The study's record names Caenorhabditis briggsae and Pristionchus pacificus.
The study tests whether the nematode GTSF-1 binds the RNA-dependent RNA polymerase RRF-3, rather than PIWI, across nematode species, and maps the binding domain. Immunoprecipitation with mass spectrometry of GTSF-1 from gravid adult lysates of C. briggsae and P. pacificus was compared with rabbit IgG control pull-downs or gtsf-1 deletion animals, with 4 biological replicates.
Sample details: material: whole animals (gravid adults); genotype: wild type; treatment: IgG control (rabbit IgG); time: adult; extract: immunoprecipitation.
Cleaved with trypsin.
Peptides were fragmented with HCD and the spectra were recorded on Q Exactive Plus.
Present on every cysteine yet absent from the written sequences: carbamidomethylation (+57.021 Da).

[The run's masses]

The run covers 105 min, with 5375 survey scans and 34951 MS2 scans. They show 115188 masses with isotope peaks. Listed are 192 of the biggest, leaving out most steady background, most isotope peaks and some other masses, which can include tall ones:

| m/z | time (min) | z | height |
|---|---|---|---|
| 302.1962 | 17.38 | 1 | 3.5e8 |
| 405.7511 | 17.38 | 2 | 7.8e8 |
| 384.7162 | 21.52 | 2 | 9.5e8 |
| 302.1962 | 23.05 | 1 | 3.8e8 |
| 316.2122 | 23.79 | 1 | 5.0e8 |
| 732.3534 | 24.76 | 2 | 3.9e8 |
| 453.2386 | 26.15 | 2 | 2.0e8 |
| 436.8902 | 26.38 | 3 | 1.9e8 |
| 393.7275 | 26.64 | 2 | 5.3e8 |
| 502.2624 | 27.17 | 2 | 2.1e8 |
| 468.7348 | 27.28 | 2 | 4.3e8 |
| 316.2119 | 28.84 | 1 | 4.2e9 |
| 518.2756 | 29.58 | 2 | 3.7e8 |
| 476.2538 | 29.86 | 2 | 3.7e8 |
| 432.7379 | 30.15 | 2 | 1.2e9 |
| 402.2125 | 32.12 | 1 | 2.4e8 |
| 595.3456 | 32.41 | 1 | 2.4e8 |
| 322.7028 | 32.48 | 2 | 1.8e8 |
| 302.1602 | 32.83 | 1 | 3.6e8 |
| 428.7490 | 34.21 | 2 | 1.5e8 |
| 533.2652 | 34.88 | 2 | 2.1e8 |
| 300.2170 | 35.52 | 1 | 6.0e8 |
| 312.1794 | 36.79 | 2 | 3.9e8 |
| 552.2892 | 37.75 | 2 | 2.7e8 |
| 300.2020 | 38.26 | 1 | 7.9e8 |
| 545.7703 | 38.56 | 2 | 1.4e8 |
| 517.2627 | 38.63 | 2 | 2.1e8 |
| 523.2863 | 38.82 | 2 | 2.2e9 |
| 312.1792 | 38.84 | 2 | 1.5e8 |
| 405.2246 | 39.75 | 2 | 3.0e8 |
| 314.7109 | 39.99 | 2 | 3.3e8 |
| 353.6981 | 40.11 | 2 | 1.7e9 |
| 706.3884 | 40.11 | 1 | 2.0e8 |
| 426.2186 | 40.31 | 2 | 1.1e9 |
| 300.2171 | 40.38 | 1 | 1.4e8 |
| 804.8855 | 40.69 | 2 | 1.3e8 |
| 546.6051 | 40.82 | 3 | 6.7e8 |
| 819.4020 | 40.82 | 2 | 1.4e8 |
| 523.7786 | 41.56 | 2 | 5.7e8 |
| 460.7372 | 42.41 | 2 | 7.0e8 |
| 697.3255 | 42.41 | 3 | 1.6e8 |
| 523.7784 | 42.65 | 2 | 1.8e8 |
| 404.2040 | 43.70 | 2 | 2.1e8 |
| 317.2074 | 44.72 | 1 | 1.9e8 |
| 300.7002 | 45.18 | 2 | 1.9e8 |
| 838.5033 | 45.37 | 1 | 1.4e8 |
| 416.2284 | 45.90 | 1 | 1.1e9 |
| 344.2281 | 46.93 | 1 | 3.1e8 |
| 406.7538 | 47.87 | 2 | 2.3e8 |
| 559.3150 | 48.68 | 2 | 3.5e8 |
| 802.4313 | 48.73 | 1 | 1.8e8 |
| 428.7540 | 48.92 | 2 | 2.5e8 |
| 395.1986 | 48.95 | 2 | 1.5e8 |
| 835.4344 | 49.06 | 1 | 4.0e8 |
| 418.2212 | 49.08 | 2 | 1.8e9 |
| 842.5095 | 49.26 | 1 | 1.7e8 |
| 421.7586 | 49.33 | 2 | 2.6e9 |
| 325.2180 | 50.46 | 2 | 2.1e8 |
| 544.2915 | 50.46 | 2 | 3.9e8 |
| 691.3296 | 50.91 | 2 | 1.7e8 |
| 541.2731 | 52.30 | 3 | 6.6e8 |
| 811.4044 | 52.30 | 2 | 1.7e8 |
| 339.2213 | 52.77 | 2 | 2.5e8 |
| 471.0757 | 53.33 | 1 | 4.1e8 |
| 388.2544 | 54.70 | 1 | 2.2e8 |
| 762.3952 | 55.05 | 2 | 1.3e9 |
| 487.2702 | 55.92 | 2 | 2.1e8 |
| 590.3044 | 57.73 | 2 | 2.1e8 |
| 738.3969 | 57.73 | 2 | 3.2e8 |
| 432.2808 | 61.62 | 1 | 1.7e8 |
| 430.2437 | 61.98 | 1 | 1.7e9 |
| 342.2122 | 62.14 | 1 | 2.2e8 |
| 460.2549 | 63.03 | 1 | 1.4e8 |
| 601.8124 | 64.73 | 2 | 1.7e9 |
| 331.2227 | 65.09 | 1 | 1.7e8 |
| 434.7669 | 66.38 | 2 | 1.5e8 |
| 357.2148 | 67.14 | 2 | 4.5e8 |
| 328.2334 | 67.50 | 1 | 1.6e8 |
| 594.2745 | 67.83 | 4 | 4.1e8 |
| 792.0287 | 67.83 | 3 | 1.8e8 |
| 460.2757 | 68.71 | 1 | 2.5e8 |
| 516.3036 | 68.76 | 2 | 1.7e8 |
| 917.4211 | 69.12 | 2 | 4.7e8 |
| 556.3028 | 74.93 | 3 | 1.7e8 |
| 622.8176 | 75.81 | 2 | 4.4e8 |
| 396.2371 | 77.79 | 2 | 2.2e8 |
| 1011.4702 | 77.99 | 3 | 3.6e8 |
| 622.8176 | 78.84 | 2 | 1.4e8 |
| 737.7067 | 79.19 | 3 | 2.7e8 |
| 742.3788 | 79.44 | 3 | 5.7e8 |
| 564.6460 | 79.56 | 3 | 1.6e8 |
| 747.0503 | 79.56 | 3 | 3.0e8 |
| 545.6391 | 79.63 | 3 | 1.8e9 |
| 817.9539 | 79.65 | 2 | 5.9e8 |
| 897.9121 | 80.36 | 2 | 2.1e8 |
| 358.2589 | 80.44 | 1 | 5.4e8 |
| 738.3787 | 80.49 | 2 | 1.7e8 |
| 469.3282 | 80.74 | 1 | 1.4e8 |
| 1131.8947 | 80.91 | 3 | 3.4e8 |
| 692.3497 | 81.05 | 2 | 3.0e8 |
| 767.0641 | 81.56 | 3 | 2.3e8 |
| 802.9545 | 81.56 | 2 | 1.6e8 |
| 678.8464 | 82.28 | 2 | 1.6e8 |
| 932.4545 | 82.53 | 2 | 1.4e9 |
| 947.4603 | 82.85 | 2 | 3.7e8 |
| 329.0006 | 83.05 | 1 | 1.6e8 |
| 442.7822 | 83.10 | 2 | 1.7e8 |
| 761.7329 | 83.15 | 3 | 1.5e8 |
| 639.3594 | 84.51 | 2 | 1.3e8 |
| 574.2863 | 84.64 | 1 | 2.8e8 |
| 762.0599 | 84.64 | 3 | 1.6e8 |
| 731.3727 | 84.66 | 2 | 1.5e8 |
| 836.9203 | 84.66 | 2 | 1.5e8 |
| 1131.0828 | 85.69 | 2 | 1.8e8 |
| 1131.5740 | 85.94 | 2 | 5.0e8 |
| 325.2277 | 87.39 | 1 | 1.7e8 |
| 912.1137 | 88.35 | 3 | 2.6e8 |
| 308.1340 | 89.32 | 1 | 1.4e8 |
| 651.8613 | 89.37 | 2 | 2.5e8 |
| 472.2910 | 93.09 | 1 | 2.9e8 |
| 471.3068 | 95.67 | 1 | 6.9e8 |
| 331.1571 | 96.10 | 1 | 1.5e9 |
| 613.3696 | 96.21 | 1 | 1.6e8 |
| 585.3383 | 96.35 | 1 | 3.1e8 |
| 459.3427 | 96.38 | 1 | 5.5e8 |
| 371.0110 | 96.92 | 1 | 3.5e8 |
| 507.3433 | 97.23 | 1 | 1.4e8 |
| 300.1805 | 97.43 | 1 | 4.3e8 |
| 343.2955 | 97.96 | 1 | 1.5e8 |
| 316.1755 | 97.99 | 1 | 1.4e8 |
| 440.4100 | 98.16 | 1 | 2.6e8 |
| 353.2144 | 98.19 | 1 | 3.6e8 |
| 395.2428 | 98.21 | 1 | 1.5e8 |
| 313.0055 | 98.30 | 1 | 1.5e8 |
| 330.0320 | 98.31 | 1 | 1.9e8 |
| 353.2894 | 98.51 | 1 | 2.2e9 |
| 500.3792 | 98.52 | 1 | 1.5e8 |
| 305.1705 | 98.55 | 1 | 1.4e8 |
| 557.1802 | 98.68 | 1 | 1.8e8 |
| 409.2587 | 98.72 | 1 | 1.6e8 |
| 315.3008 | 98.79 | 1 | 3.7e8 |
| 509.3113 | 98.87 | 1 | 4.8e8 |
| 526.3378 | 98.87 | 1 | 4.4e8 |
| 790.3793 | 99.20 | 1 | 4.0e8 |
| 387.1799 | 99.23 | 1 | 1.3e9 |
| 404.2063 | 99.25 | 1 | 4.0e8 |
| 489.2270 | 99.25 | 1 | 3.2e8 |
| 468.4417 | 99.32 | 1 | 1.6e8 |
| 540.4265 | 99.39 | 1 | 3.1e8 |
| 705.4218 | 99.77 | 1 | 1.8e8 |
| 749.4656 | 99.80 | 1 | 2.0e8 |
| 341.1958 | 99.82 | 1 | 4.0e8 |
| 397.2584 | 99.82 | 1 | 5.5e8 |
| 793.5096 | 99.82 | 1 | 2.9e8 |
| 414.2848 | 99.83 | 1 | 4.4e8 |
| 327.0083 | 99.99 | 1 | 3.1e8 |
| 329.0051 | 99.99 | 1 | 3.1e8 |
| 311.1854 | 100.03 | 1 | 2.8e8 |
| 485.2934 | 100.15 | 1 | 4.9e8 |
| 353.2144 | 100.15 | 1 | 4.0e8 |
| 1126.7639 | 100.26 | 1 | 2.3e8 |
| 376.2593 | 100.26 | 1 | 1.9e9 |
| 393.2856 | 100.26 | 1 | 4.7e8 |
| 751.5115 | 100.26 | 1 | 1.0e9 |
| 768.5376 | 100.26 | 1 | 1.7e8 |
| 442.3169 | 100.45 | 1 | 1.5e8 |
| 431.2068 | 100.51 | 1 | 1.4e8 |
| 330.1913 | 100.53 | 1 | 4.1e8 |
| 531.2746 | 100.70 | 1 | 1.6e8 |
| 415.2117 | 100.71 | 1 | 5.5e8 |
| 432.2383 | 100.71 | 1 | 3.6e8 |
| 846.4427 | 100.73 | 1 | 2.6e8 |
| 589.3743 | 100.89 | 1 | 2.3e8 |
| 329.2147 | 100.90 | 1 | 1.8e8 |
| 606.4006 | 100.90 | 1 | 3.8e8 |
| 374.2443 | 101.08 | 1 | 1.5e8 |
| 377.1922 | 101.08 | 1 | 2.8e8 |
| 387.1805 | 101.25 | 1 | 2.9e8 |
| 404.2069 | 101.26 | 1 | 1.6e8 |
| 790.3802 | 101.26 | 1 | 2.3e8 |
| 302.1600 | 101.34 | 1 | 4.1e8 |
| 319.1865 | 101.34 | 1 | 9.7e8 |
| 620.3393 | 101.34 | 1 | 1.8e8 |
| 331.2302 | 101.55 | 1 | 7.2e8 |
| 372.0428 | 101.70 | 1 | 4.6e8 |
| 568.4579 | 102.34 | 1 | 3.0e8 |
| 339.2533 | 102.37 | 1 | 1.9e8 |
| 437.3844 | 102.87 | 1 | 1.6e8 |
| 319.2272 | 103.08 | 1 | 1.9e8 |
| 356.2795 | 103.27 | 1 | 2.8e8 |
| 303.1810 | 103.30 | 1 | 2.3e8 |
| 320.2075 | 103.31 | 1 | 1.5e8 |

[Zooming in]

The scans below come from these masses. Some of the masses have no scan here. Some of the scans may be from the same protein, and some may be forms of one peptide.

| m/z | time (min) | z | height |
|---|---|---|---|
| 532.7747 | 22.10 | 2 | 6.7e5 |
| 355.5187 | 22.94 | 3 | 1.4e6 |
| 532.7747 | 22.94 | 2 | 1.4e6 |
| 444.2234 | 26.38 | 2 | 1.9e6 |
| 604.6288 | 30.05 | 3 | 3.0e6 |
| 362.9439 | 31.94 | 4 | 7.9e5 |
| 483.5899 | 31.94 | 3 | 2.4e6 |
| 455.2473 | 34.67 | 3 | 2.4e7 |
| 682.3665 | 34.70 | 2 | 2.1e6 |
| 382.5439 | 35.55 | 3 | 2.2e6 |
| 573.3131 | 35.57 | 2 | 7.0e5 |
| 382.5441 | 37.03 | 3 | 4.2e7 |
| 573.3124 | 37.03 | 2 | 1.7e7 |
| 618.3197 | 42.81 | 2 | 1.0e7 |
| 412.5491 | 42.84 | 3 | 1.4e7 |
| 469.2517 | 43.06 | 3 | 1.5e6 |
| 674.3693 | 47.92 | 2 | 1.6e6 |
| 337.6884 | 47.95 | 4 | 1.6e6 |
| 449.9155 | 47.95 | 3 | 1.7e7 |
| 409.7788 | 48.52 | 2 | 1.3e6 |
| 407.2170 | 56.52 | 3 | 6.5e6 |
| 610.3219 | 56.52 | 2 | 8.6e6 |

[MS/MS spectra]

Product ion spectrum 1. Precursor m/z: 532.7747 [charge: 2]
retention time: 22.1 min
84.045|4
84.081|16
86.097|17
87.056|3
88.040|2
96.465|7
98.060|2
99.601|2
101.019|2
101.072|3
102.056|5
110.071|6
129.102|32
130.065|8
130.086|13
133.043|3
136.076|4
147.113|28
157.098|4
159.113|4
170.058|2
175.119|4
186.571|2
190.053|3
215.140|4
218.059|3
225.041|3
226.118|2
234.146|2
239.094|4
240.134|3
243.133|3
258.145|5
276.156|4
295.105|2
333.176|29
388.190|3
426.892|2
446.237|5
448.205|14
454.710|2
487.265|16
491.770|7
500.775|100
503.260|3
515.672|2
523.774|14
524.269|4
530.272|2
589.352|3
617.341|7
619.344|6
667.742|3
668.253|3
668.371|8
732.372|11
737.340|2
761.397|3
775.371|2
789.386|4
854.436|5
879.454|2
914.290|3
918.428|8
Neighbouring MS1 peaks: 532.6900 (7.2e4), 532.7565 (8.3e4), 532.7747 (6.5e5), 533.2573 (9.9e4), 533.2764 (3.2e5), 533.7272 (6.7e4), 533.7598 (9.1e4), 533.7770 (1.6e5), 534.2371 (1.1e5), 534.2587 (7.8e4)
Ions assigned: 500.775 precursor-CH4SO 2+, 129.102 y1-H2O, 333.176 y3, 147.113 y1, 86.097 imm. L/I, 84.081 imm. K-NH3, 523.774 precursor-H2O 2+, 448.205 y4, 130.086 y1-NH3, 732.372 b6, 918.428 b8, 668.371 b6-CH4SO, 617.341 b5, 258.145 y2-H2O, 102.056 imm. E, 854.436 b8-CH4SO, 276.156 y2, 84.045 imm. E-H2O, 524.269 precursor-NH3 2+, 789.386 b7, 589.352 a5, 761.397 y7, 88.040 imm. D
ID: M[+15.9949]RVTIDGEK
Conf.: 80%
Also possible: something else (prob. 20%)

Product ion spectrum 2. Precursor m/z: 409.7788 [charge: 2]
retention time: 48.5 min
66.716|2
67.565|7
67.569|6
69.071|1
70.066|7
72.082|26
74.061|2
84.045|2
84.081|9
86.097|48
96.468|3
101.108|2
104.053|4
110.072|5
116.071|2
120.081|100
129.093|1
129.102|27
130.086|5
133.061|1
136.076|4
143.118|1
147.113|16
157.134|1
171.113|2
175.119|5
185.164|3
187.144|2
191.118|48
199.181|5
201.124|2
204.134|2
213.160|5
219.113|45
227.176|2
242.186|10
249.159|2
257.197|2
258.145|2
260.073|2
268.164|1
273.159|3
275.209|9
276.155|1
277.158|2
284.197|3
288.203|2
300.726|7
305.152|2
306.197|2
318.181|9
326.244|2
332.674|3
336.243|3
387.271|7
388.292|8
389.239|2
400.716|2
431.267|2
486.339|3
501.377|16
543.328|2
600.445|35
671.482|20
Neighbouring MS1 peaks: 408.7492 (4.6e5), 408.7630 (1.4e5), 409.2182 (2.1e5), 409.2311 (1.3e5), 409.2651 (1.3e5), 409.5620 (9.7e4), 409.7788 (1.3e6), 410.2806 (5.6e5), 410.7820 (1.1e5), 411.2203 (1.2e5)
Ions assigned: 120.081 imm. F, 86.097 imm. L/I, 191.118 a2, 219.113 b2, 600.445 y5, 129.102 y1-H2O, 72.082 imm. V, 671.482 y6, 501.377 y4, 147.113 y1, 242.186 LK internal, 84.081 imm. K-NH3, 275.209 y2, 318.181 b3, 388.292 y3, 300.726 y5 2+, 130.086 y1-NH3, 213.160 VL internal, 199.181 LL-CO internal, 185.164 VL-CO internal, 284.197 AVL internal, 336.243 y6 2+, 257.197 y2-H2O, 227.176 LL internal, 431.267 b4, 171.113 AV internal, 326.244 VLL internal, 101.108 imm. K, 143.118 AV-CO internal
ID: FAVLLKK
Conf.: 95%

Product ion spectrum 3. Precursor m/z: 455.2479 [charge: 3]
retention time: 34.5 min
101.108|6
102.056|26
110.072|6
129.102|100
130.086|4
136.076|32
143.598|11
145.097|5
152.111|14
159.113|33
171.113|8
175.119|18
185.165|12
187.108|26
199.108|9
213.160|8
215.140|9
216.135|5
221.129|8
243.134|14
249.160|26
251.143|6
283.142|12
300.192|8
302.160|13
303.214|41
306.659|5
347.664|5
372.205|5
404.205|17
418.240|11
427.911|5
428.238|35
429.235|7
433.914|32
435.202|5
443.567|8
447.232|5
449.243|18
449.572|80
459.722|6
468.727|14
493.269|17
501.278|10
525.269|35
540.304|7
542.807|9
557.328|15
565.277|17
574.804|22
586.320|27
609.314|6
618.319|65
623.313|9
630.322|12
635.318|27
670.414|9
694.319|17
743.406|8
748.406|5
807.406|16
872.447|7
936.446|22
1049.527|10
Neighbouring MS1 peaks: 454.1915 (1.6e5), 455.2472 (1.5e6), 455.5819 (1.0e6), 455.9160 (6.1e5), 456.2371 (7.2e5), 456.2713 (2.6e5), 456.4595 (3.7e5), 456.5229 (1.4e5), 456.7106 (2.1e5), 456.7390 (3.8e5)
Ions assigned: 449.572 precursor-NH3 3+, 618.319 y10 2+, 303.214 y2, 525.269 y8 2+, 159.113 SV-CO internal, 433.914 precursor-CH4SO 3+, 586.320 y10-CH4SO 2+, 102.056 imm. E, 187.108 SV internal, 574.804 y9 2+, 936.446 y7, 449.243 precursor-H2O 3+, 175.119 y1, 493.269 y8-CH4SO 2+, 694.319 y5, 565.277 y4, 404.205 y6 2+, 807.406 y6, 557.328 b5, 152.111 y2 2+, 243.134 IE internal, 468.727 y7 2+, 185.165 VI-CO internal, 630.322 y5-CH4SO, 283.142 y4 2+, 143.598 y2-NH3 2+, 418.240 y3, 501.278 y4-CH4SO, 1049.527 y8, 199.108 b2-NH3, 542.807 y9-CH4SO 2+, 215.140 IE-CO internal, 670.414 b6, 743.406 y6-CH4SO, 300.192 SVI internal, 213.160 VI internal, 540.304 b5-NH3, 429.235 SVIE internal, 872.447 y7-CH4SO, 101.108 a1, 609.314 y10-H2O 2+, 459.722 y7-H2O 2+, 251.143 y4-CH4SO 2+, 347.664 y5 2+, 372.205 y6-CH4SO 2+, 216.135 b2
ID: KSVIELEM[+15.9949]DKR
Conf.: 99%

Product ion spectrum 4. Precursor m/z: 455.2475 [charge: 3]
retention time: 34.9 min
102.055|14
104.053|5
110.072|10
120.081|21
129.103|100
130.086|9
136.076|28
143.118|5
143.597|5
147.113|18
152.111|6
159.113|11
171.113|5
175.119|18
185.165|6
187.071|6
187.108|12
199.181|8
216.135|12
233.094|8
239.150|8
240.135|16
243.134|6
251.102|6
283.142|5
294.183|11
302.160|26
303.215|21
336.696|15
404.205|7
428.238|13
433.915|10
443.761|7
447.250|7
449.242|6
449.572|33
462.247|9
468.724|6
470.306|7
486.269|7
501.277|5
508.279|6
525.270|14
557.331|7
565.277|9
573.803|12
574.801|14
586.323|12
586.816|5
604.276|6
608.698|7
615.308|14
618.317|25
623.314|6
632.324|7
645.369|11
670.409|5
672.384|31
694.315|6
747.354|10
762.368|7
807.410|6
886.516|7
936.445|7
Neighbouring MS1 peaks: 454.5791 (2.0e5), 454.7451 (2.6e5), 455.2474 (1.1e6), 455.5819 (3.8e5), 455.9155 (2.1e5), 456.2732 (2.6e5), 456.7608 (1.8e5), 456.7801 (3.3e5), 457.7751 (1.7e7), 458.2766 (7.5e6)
The same precursor as scan 3 and at about the same time. The peaks in common include scan 3's y5, y6, y6 2+, y7, y7 2+, y8 2+, y9 2+ and y10 2+.
Ions assigned: 449.572 precursor-NH3 3+, 618.317 y10 2+, 303.215 y2, 175.119 y1, 525.270 y8 2+, 102.055 imm. E, 574.801 y9 2+, 586.323 y10-CH4SO 2+, 216.135 b2, 433.915 precursor-CH4SO 3+, 565.277 y4, 404.205 y6 2+, 936.445 y7, 557.331 b5, 694.315 y5, 468.724 y7 2+, 807.410 y6, 152.111 y2 2+, 449.242 precursor-H2O 3+, 143.597 y2-NH3 2+, 501.277 y4-CH4SO, 283.142 y4 2+, 670.409 b6, 104.053 imm. M
ID: KSVIELEM[+15.9949]DKR
Conf.: 99%

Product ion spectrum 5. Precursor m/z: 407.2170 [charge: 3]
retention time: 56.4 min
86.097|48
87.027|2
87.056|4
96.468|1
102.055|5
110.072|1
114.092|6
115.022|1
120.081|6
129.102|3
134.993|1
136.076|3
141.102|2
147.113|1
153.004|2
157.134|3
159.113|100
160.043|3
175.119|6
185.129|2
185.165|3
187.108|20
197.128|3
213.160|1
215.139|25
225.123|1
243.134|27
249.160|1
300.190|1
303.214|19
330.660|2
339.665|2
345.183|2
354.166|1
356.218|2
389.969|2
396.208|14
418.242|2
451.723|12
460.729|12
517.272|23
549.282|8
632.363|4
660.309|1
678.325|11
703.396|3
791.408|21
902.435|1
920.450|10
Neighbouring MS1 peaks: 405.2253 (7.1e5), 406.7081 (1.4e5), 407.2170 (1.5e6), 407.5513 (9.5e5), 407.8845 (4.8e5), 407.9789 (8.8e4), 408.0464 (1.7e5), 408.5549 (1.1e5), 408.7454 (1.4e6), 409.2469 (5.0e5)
Compared with scan 3, the neutral mass is about 144.09 Da lighter. Shared peaks include scan 3's y1, y2 and y3.
Ions assigned: 159.113 a2, 86.097 imm. L/I, 243.134 IE internal, 215.139 IE-CO internal, 517.272 y8 2+, 791.408 y6, 187.108 b2, 303.214 y2, 396.208 y6 2+, 451.723 y7-H2O 2+, 460.729 y7 2+, 678.325 y5, 920.450 y7, 549.282 y4, 175.119 y1, 102.055 imm. E, 185.165 VI-CO internal, 418.242 y3, 339.665 y5 2+, 345.183 y8 3+, 356.218 IEL internal, 330.660 y5-H2O 2+, 225.123 IE-H2O internal, 902.435 y7-H2O, 300.190 b3, 213.160 VI internal, 660.309 y5-H2O
ID: SVIELEMDKR
Conf.: 99%

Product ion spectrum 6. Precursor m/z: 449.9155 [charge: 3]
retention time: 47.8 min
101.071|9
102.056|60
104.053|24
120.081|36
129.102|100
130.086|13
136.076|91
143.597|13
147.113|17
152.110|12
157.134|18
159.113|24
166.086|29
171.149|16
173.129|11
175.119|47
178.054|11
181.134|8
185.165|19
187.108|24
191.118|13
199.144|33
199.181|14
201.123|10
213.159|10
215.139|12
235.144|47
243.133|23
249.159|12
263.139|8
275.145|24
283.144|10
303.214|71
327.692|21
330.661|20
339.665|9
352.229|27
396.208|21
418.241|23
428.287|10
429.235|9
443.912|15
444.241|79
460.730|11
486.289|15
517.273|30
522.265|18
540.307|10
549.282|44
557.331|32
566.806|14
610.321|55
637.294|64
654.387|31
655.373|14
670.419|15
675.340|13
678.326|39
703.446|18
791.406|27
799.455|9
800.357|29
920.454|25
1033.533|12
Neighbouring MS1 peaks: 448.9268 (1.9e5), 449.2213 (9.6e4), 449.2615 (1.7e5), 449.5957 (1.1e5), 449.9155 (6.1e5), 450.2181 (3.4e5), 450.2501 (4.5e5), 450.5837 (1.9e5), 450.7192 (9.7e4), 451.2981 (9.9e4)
Relative to scan 4, this peptide measures about 16.00 Da lighter. Recurring here: scan 4's b5, b6, y1, y2 and y2 2+. Moved by the same mass, divided by the ion's charge: scan 4's y4 to 549.282, y4 2+ to 275.145, y5 to 678.326, y6 to 791.406, y6 2+ to 396.208.
Ions assigned: 444.241 precursor-NH3 3+, 303.214 y2, 102.056 imm. E, 610.321 y10 2+, 175.119 y1, 549.282 y4, 678.326 y5, 557.331 b5, 517.273 y8 2+, 791.406 y6, 920.454 y7, 275.145 y4 2+, 159.113 SV-CO internal, 104.053 imm. M, 187.108 SV internal, 243.133 IE internal, 418.241 y3, 396.208 y6 2+, 330.661 y5-H2O 2+, 185.165 VI-CO internal, 443.912 precursor-H2O 3+, 670.419 b6, 566.806 y9 2+, 143.597 y2-NH3 2+, 1033.533 y8, 152.110 y2 2+, 215.139 IE-CO internal, 460.730 y7 2+, 540.307 b5-NH3, 213.159 VI internal, 428.287 b4, 799.455 b7, 429.235 SVIE internal, 339.665 y5 2+
ID: KSVIELEMDKR
Conf.: 99%

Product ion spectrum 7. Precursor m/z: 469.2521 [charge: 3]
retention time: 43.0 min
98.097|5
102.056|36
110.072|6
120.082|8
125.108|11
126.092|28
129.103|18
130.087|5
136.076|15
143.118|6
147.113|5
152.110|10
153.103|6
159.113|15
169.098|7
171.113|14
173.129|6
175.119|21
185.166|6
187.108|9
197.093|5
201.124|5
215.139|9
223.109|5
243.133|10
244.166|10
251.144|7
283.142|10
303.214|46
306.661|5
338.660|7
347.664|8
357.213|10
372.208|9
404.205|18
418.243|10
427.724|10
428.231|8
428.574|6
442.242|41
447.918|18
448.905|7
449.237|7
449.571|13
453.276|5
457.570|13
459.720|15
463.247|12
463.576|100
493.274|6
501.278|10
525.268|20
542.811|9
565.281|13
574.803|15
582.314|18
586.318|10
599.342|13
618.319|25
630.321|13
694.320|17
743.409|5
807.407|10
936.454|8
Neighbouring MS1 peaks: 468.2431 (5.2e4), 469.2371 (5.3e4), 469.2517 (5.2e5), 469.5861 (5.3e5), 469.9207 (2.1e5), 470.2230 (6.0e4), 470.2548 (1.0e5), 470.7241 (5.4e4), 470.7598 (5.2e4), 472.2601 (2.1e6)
Against scan 3, the neutral mass is about 42.01 Da heavier. The peaks in common include scan 3's y5, y5 2+, y6, y6 2+, y7, y8 2+, y9 2+ and y10 2+. Moved by the same mass: that scan's b5 to 599.342.
Ions assigned: 463.576 precursor-NH3 3+, 303.214 y2, 102.056 imm. E, 618.319 y10 2+, 175.119 y1, 525.268 y8 2+, 447.918 precursor-CH4SO 3+, 404.205 y6 2+, 582.314 b5-NH3, 694.320 y5, 574.803 y9 2+, 459.720 y7-H2O 2+, 159.113 SV-CO internal, 171.113 b1, 630.321 y5-CH4SO, 599.342 b5, 565.281 y4, 463.247 precursor-H2O 3+, 418.243 y3, 807.407 y6, 357.213 b3, 243.133 IE internal, 586.318 y10-CH4SO 2+, 501.278 y4-CH4SO, 152.110 y2 2+, 283.142 y4 2+, 215.139 IE-CO internal, 372.208 y6-CH4SO 2+, 187.108 SV internal, 347.664 y5 2+, 936.454 y7, 338.660 y5-H2O 2+, 169.098 SV-H2O internal, 251.144 y4-CH4SO 2+, 143.118 a1, 743.409 y6-CH4SO, 453.276 b4-NH3
ID: [+42.0106]-KSVIELEM[+15.9949]DKR
Conf.: 90%

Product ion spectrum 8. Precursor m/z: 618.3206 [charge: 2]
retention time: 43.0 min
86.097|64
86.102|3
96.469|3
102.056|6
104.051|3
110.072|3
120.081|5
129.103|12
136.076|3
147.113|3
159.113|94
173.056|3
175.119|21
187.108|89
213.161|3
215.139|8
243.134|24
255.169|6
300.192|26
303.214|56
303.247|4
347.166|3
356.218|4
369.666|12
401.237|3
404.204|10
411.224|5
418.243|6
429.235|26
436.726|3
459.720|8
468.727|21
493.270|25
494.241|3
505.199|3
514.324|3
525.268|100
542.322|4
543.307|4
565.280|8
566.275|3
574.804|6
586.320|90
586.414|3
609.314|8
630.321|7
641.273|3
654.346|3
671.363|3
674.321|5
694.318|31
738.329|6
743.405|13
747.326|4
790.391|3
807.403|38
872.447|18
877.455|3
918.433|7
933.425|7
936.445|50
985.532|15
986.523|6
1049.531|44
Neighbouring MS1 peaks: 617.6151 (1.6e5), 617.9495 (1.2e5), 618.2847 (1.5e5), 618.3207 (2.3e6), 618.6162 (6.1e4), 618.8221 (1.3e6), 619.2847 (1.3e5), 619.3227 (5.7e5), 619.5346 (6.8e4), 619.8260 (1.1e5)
Against scan 5, this peptide measures about 16.00 Da heavier. The peaks in common include that scan's b2, b3, y1, y2 and y3. Shifted by that mass, divided by the ion's charge: scan 5's y4 to 565.280, y5 to 694.318, y6 to 807.403, y6 2+ to 404.204, y7 to 936.445.
Ions assigned: 525.268 y8 2+, 159.113 a2, 586.320 precursor-CH4SO 2+, 187.108 b2, 86.097 imm. L/I, 303.214 y2, 936.445 y7, 1049.531 y8, 807.403 y6, 694.318 y5, 300.192 b3, 429.235 b4, 493.270 y8-CH4SO 2+, 243.134 IE internal, 468.727 y7 2+, 175.119 y1, 872.447 y7-CH4SO, 985.532 y8-CH4SO, 743.405 y6-CH4SO, 404.204 y6 2+, 215.139 IE-CO internal, 459.720 y7-H2O 2+, 609.314 precursor-H2O 2+, 565.280 y4, 933.425 b8, 630.321 y5-CH4SO, 918.433 y7-H2O, 418.243 y3, 574.804 y9 2+, 102.056 imm. E, 411.224 b4-H2O, 542.322 b5, 356.218 IEL internal, 671.363 b6, 436.726 y7-CH4SO 2+, 505.199 LEM[+15.9949]D internal, 401.237 a4, 213.161 VI internal, 104.051 imm. M, 514.324 a5
ID: SVIELEM[+15.9949]DKR
Conf.: 99%

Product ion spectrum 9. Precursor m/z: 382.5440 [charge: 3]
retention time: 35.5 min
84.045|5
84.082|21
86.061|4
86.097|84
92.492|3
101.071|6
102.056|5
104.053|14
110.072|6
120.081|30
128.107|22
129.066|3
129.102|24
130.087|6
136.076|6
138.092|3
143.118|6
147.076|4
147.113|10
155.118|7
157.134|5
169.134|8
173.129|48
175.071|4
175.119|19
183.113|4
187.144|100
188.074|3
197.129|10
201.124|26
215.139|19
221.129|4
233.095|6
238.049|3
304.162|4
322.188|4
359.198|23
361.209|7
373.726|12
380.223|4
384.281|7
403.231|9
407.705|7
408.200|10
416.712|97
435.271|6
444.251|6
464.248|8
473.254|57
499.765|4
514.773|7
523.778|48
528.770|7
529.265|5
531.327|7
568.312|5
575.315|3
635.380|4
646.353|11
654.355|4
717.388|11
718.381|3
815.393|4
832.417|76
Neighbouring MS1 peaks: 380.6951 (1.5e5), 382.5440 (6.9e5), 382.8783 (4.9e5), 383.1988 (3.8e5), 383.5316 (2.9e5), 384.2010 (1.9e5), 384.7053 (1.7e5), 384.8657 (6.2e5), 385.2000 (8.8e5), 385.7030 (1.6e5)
Ions assigned: 187.144 TI-CO internal, 416.712 y7 2+, 86.097 imm. L/I, 832.417 y7, 473.254 y8 2+, 523.778 y9 2+, 173.129 a2, 201.124 b2, 359.198 y6 2+, 84.082 imm. K-NH3, 175.119 y1, 215.139 TI internal, 717.388 y6, 408.200 y7-NH3 2+, 197.129 TI-H2O internal, 403.231 y3, 464.248 y8-H2O 2+, 531.327 y4, 407.705 y7-H2O 2+, 514.773 y9-H2O 2+, 84.045 imm. E-H2O, 102.056 imm. E, 304.162 y2, 183.113 b2-H2O, 815.393 y7-NH3
ID: VTIDGEKVER
Conf.: 99%

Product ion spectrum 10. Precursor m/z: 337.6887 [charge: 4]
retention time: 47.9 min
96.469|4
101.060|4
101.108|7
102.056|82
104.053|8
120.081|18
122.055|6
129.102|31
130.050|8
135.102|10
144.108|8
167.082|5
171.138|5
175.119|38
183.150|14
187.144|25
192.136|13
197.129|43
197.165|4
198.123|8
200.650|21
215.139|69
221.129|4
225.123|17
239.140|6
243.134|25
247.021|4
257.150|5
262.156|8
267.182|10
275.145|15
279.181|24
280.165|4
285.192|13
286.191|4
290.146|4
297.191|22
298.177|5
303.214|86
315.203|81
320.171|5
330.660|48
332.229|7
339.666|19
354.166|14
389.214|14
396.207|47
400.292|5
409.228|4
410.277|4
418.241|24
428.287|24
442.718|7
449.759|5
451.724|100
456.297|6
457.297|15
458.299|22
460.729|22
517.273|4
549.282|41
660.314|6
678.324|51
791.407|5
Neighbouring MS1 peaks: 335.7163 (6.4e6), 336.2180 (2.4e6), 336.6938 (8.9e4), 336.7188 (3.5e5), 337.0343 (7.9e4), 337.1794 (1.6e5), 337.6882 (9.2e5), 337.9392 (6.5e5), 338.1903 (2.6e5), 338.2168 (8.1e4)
The same neutral mass as scan 6, at another charge and at about the same time. Shared peaks include that scan's y4, y4 2+, y5, y5 2+, y6, y6 2+, y7 2+ and y8 2+.
Ions assigned: 451.724 y7-H2O 2+, 303.214 y2, 102.056 imm. E, 315.203 b3, 215.139 IE-CO internal, 678.324 y5, 330.660 y5-H2O 2+, 396.207 y6 2+, 549.282 y4, 175.119 y1, 243.134 IE internal, 418.241 y3, 428.287 b4, 297.191 b3-H2O, 460.729 y7 2+, 339.666 y5 2+, 225.123 IE-H2O internal, 275.145 y4 2+, 198.123 b2-H2O, 104.053 imm. M, 101.108 a1, 660.314 y5-H2O, 400.292 a4, 298.177 b3-NH3, 791.407 y6, 410.277 b4-H2O, 286.191 y2-NH3, 517.273 y8 2+
ID: KSVIELEMDKR
Conf.: 99%

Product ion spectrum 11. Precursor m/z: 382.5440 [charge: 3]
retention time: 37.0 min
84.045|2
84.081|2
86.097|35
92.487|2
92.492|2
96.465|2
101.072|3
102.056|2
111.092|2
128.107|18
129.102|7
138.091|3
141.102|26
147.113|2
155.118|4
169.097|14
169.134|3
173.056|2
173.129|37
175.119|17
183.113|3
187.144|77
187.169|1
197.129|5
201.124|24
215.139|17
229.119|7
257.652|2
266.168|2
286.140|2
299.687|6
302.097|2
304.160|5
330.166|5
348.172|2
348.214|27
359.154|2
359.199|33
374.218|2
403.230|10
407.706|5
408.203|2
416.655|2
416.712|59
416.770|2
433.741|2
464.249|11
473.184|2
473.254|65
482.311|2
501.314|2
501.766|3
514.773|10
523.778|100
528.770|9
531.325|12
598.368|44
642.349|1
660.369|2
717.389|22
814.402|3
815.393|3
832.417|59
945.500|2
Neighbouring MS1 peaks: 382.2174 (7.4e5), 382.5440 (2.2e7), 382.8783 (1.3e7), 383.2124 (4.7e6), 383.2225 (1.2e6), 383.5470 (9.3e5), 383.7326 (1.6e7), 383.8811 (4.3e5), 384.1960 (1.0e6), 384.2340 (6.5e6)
Same precursor as scan 9. Recurring here: scan 9's y3, y4, y6, y6 2+, y7, y7 2+, y8 2+ and y9 2+.
Ions assigned: 523.778 y9 2+, 187.144 TI-CO internal, 473.254 y8 2+, 416.712 y7 2+, 832.417 y7, 173.129 a2, 86.097 imm. L/I, 359.199 y6 2+, 201.124 b2, 717.389 y6, 215.139 TI internal, 175.119 y1, 531.325 y4, 464.249 y8-H2O 2+, 403.230 y3, 514.773 y9-H2O 2+, 229.119 ID internal, 330.166 TID internal, 407.706 y7-H2O 2+, 304.160 y2, 197.129 TI-H2O internal, 183.113 b2-H2O, 814.402 y7-H2O, 815.393 y7-NH3, 266.168 y4 2+, 408.203 y7-NH3 2+, 84.045 imm. E-H2O, 660.369 y5, 84.081 imm. K-NH3, 102.056 imm. E, 302.097 DGE internal, 945.500 y8, 173.056 DG internal, 257.652 y4-NH3 2+, 286.140 IDG internal
ID: VTIDGEKVER
Conf.: 99%

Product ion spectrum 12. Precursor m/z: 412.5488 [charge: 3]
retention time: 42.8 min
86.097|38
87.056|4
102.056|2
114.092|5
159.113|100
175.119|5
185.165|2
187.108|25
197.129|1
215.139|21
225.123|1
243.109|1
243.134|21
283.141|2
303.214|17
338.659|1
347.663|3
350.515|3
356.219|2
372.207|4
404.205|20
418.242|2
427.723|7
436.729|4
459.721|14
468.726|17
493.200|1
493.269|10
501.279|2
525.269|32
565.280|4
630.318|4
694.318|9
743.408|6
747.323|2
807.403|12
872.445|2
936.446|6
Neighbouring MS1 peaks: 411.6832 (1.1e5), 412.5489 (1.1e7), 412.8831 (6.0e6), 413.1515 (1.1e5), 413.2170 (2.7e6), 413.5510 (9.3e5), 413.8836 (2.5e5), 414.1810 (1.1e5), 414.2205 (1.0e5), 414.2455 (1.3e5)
The same neutral mass as scan 8, at another charge and at about the same time. Shared peaks include scan 8's y3, y4, y5, y6, y6 2+, y7, y7 2+ and y8 2+.
Ions assigned: 159.113 a2, 86.097 imm. L/I, 525.269 y8 2+, 187.108 b2, 215.139 IE-CO internal, 243.134 IE internal, 404.205 y6 2+, 303.214 y2, 468.726 y7 2+, 459.721 y7-H2O 2+, 807.403 y6, 493.269 y8-CH4SO 2+, 694.318 y5, 743.408 y6-CH4SO, 936.446 y7, 175.119 y1, 372.207 y6-CH4SO 2+, 436.729 y7-CH4SO 2+, 565.280 y4, 630.318 y5-CH4SO, 347.663 y5 2+, 350.515 y8 3+, 872.445 y7-CH4SO, 501.279 y4-CH4SO, 356.219 IEL internal, 102.056 imm. E, 418.242 y3, 283.141 y4 2+, 225.123 IE-H2O internal, 338.659 y5-H2O 2+
ID: SVIELEM[+15.9949]DKR
Conf.: 99%

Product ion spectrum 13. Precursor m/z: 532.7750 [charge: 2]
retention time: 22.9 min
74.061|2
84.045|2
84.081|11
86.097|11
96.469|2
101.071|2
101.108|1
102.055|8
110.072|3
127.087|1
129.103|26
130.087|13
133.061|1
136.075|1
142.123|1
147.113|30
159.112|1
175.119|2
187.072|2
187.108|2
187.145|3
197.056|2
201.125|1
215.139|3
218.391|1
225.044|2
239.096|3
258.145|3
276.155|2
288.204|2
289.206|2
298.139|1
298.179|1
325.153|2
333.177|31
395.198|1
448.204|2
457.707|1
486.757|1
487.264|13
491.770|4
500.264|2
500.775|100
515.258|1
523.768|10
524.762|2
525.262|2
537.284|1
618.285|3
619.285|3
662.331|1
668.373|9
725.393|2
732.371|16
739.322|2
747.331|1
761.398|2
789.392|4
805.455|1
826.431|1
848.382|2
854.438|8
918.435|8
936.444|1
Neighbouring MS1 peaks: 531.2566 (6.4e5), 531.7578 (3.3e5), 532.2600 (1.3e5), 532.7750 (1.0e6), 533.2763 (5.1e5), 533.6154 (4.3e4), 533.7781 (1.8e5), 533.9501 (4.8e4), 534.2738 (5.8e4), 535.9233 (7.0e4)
Ions assigned: 500.775 precursor-CH4SO 2+, 333.177 y3, 147.113 y1, 129.103 y1-H2O, 732.371 b6, 130.087 y1-NH3, 84.081 imm. K-NH3, 86.097 imm. L/I, 523.768 precursor-H2O 2+, 668.373 b6-CH4SO, 102.055 imm. E, 854.438 b8-CH4SO, 918.435 b8, 789.392 b7, 258.145 y2-H2O, 276.155 y2, 725.393 b7-CH4SO, 84.045 imm. E-H2O, 74.061 imm. T, 448.204 y4, 761.398 y7, 101.108 imm. K, 395.198 b7 2+, 662.331 y6
ID: M[+15.9949]RVTIDGEK
Conf.: 90%

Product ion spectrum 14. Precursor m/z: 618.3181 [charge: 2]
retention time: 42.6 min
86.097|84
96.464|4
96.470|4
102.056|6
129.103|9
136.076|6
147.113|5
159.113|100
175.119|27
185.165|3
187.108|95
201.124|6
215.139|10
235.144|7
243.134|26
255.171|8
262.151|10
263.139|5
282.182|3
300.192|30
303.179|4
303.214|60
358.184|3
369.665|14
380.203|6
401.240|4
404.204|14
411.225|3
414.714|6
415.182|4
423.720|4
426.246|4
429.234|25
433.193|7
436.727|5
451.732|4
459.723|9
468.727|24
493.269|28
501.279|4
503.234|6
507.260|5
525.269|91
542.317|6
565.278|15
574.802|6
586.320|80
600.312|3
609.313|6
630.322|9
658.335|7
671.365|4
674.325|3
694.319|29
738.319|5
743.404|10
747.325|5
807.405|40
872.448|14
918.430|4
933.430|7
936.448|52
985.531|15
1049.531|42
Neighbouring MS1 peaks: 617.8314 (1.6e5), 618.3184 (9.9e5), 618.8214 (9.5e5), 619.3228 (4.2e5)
Same neutral mass as scan 12, at another charge and at about the same time. Shared peaks include that scan's y2, y4, y5, y6, y6 2+, y7, y7 2+ and y8 2+.
Ions assigned: 159.113 a2, 187.108 b2, 525.269 y8 2+, 86.097 imm. L/I, 586.320 precursor-CH4SO 2+, 303.214 y2, 936.448 y7, 1049.531 y8, 807.405 y6, 300.192 b3, 694.319 y5, 493.269 y8-CH4SO 2+, 175.119 y1, 243.134 IE internal, 429.234 b4, 468.727 y7 2+, 985.531 y8-CH4SO, 565.278 y4, 404.204 y6 2+, 872.448 y7-CH4SO, 743.404 y6-CH4SO, 215.139 IE-CO internal, 459.723 y7-H2O 2+, 630.322 y5-CH4SO, 933.430 b8, 574.802 y9 2+, 609.313 precursor-H2O 2+, 102.056 imm. E, 542.317 b5, 436.727 y7-CH4SO 2+, 501.279 y4-CH4SO, 918.430 y7-H2O, 401.240 a4, 671.365 b6, 282.182 b3-H2O, 411.225 b4-H2O
ID: SVIELEM[+15.9949]DKR
Conf.: 99%

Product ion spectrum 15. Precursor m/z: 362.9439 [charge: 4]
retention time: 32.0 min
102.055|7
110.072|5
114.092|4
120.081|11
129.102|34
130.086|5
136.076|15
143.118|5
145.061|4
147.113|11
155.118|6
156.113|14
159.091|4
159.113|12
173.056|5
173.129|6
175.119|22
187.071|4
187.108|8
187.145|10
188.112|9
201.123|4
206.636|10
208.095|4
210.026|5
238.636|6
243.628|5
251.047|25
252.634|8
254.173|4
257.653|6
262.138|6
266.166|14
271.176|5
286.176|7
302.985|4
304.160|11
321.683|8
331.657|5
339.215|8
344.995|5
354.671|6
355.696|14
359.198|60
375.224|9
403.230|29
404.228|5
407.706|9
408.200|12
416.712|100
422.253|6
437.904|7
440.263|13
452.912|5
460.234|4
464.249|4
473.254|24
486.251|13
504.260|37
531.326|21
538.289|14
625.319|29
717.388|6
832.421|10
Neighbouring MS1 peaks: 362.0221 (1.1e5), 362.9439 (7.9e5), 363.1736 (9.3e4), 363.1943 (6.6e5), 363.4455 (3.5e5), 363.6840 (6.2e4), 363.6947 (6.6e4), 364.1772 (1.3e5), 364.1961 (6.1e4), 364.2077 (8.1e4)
Relative to scan 13, the neutral mass is about 384.21 Da heavier. Shifted by that mass: that scan's y1 to 531.326 (y4 here), y3 to 717.388 (y6 here), y4 to 832.421 (y7 here).
Ions assigned: 416.712 y7 2+, 359.198 y6 2+, 504.260 b4, 403.230 y3, 473.254 y8 2+, 175.119 y1, 531.326 y4, 266.166 y4 2+, 440.263 b4-CH4SO, 486.251 b4-H2O, 408.200 y7-NH3 2+, 304.160 y2, 832.421 y7, 407.706 y7-H2O 2+, 321.683 y5-H2O 2+, 252.634 b4 2+, 339.215 b3-CH4SO, 102.055 imm. E, 173.129 VT-CO internal, 717.388 y6, 257.653 y4-NH3 2+, 243.628 b4-H2O 2+, 173.056 DG internal, 201.123 VT internal, 145.061 DG-CO internal, 187.071 GE internal, 464.249 y8-H2O 2+
ID: M[+15.9949]RVTIDGEKVER
Conf.: 99%

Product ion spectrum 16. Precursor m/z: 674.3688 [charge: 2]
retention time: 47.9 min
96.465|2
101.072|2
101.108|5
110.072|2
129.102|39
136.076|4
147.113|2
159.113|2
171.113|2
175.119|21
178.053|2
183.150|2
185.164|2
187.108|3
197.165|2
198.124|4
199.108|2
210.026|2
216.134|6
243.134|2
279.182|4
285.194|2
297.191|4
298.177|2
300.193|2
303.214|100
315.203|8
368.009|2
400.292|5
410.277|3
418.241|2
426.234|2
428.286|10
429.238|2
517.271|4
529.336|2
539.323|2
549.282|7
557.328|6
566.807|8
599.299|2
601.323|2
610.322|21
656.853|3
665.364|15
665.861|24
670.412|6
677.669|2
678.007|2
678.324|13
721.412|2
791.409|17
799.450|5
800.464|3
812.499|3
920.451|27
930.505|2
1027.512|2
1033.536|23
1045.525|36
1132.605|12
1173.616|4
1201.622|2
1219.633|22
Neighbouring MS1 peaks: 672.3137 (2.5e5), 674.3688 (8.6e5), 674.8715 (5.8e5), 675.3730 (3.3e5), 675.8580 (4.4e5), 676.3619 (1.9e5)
The same neutral mass as scan 6, in a different charge state and at about the same time. The peaks in common include that scan's y4, y5, y6, y7, y8, y8 2+, y9 2+ and y10 2+.
Ions assigned: 303.214 y2, 1045.525 b9, 920.451 y7, 665.861 precursor-NH3 2+, 1033.536 y8, 1219.633 y10, 175.119 y1, 610.322 y10 2+, 791.409 y6, 665.364 precursor-H2O 2+, 678.324 y5, 1132.605 y9, 428.286 b4, 566.807 y9 2+, 315.203 b3, 549.282 y4, 670.412 b6, 557.328 b5, 216.134 b2, 101.108 a1, 400.292 a4, 799.450 b7, 297.191 b3-H2O, 517.271 y8 2+, 198.124 b2-H2O, 1173.616 b10, 187.108 SV internal, 410.277 b4-H2O, 298.177 b3-NH3, 300.193 SVI internal, 199.108 b2-NH3, 418.241 y3, 539.323 b5-H2O, 159.113 SV-CO internal, 243.134 IE internal, 1201.622 y10-H2O, 930.505 b8, 529.336 a5, 429.238 SVIE internal, 1027.512 b9-H2O
ID: KSVIELEMDKR
Conf.: 99%

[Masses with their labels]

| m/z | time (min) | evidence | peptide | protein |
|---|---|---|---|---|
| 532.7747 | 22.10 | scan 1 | M[+15.9949]RVTIDGEK (uncertain) | Vit-6 (A0A2A6BXK3), if the peptide is right |
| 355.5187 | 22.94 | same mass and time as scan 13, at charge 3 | M[+15.9949]RVTIDGEK | Vit-6 (A0A2A6BXK3) |
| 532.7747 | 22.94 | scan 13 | M[+15.9949]RVTIDGEK | Vit-6 (A0A2A6BXK3) |
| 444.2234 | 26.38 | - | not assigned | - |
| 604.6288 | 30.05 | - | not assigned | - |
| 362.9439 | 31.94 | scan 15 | M[+15.9949]RVTIDGEKVER | Vit-6 (A0A2A6BXK3) |
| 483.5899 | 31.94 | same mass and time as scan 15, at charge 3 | M[+15.9949]RVTIDGEKVER | Vit-6 (A0A2A6BXK3) |
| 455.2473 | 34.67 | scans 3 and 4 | KSVIELEM[+15.9949]DKR | Vit-6 (A0A2A6BXK3) |
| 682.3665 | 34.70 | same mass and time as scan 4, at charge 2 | KSVIELEM[+15.9949]DKR | Vit-6 (A0A2A6BXK3) |
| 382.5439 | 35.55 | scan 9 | VTIDGEKVER | Vit-6 (A0A2A6BXK3) |
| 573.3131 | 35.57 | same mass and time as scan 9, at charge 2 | VTIDGEKVER | Vit-6 (A0A2A6BXK3) |
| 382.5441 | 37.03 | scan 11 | VTIDGEKVER | Vit-6 (A0A2A6BXK3) |
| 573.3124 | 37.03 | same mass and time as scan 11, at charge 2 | VTIDGEKVER | Vit-6 (A0A2A6BXK3) |
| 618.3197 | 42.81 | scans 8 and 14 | SVIELEM[+15.9949]DKR | Vit-6 (A0A2A6BXK3) |
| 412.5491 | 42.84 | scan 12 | SVIELEM[+15.9949]DKR | Vit-6 (A0A2A6BXK3) |
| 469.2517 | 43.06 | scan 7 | [+42.0106]-KSVIELEM[+15.9949]DKR | Vit-6 (A0A2A6BXK3) |
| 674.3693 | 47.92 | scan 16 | KSVIELEMDKR | Vit-6 (A0A2A6BXK3) |
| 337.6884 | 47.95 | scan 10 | KSVIELEMDKR | Vit-6 (A0A2A6BXK3) |
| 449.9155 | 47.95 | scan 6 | KSVIELEMDKR | Vit-6 (A0A2A6BXK3) |
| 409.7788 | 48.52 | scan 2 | FAVLLKK | Vit-6 (A0A2A6BXK3) |
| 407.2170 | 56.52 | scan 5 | SVIELEMDKR | Vit-6 (A0A2A6BXK3) |
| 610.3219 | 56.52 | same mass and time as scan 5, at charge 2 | SVIELEMDKR | Vit-6 (A0A2A6BXK3) |

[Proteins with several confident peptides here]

- Scans 2, 3, 4, 5, 6, 7, 8, 9, 10, 11, 12, 13, 14, 15 and 16: 6 peptides of Vit-6 (WBGene00278499, A0A2A6BXK3, Pristionchus pacificus). These scans cover residues 1446-1452, 1468-1478 and 1482-1493 of its 1720 residues. Scan 1 may belong here too.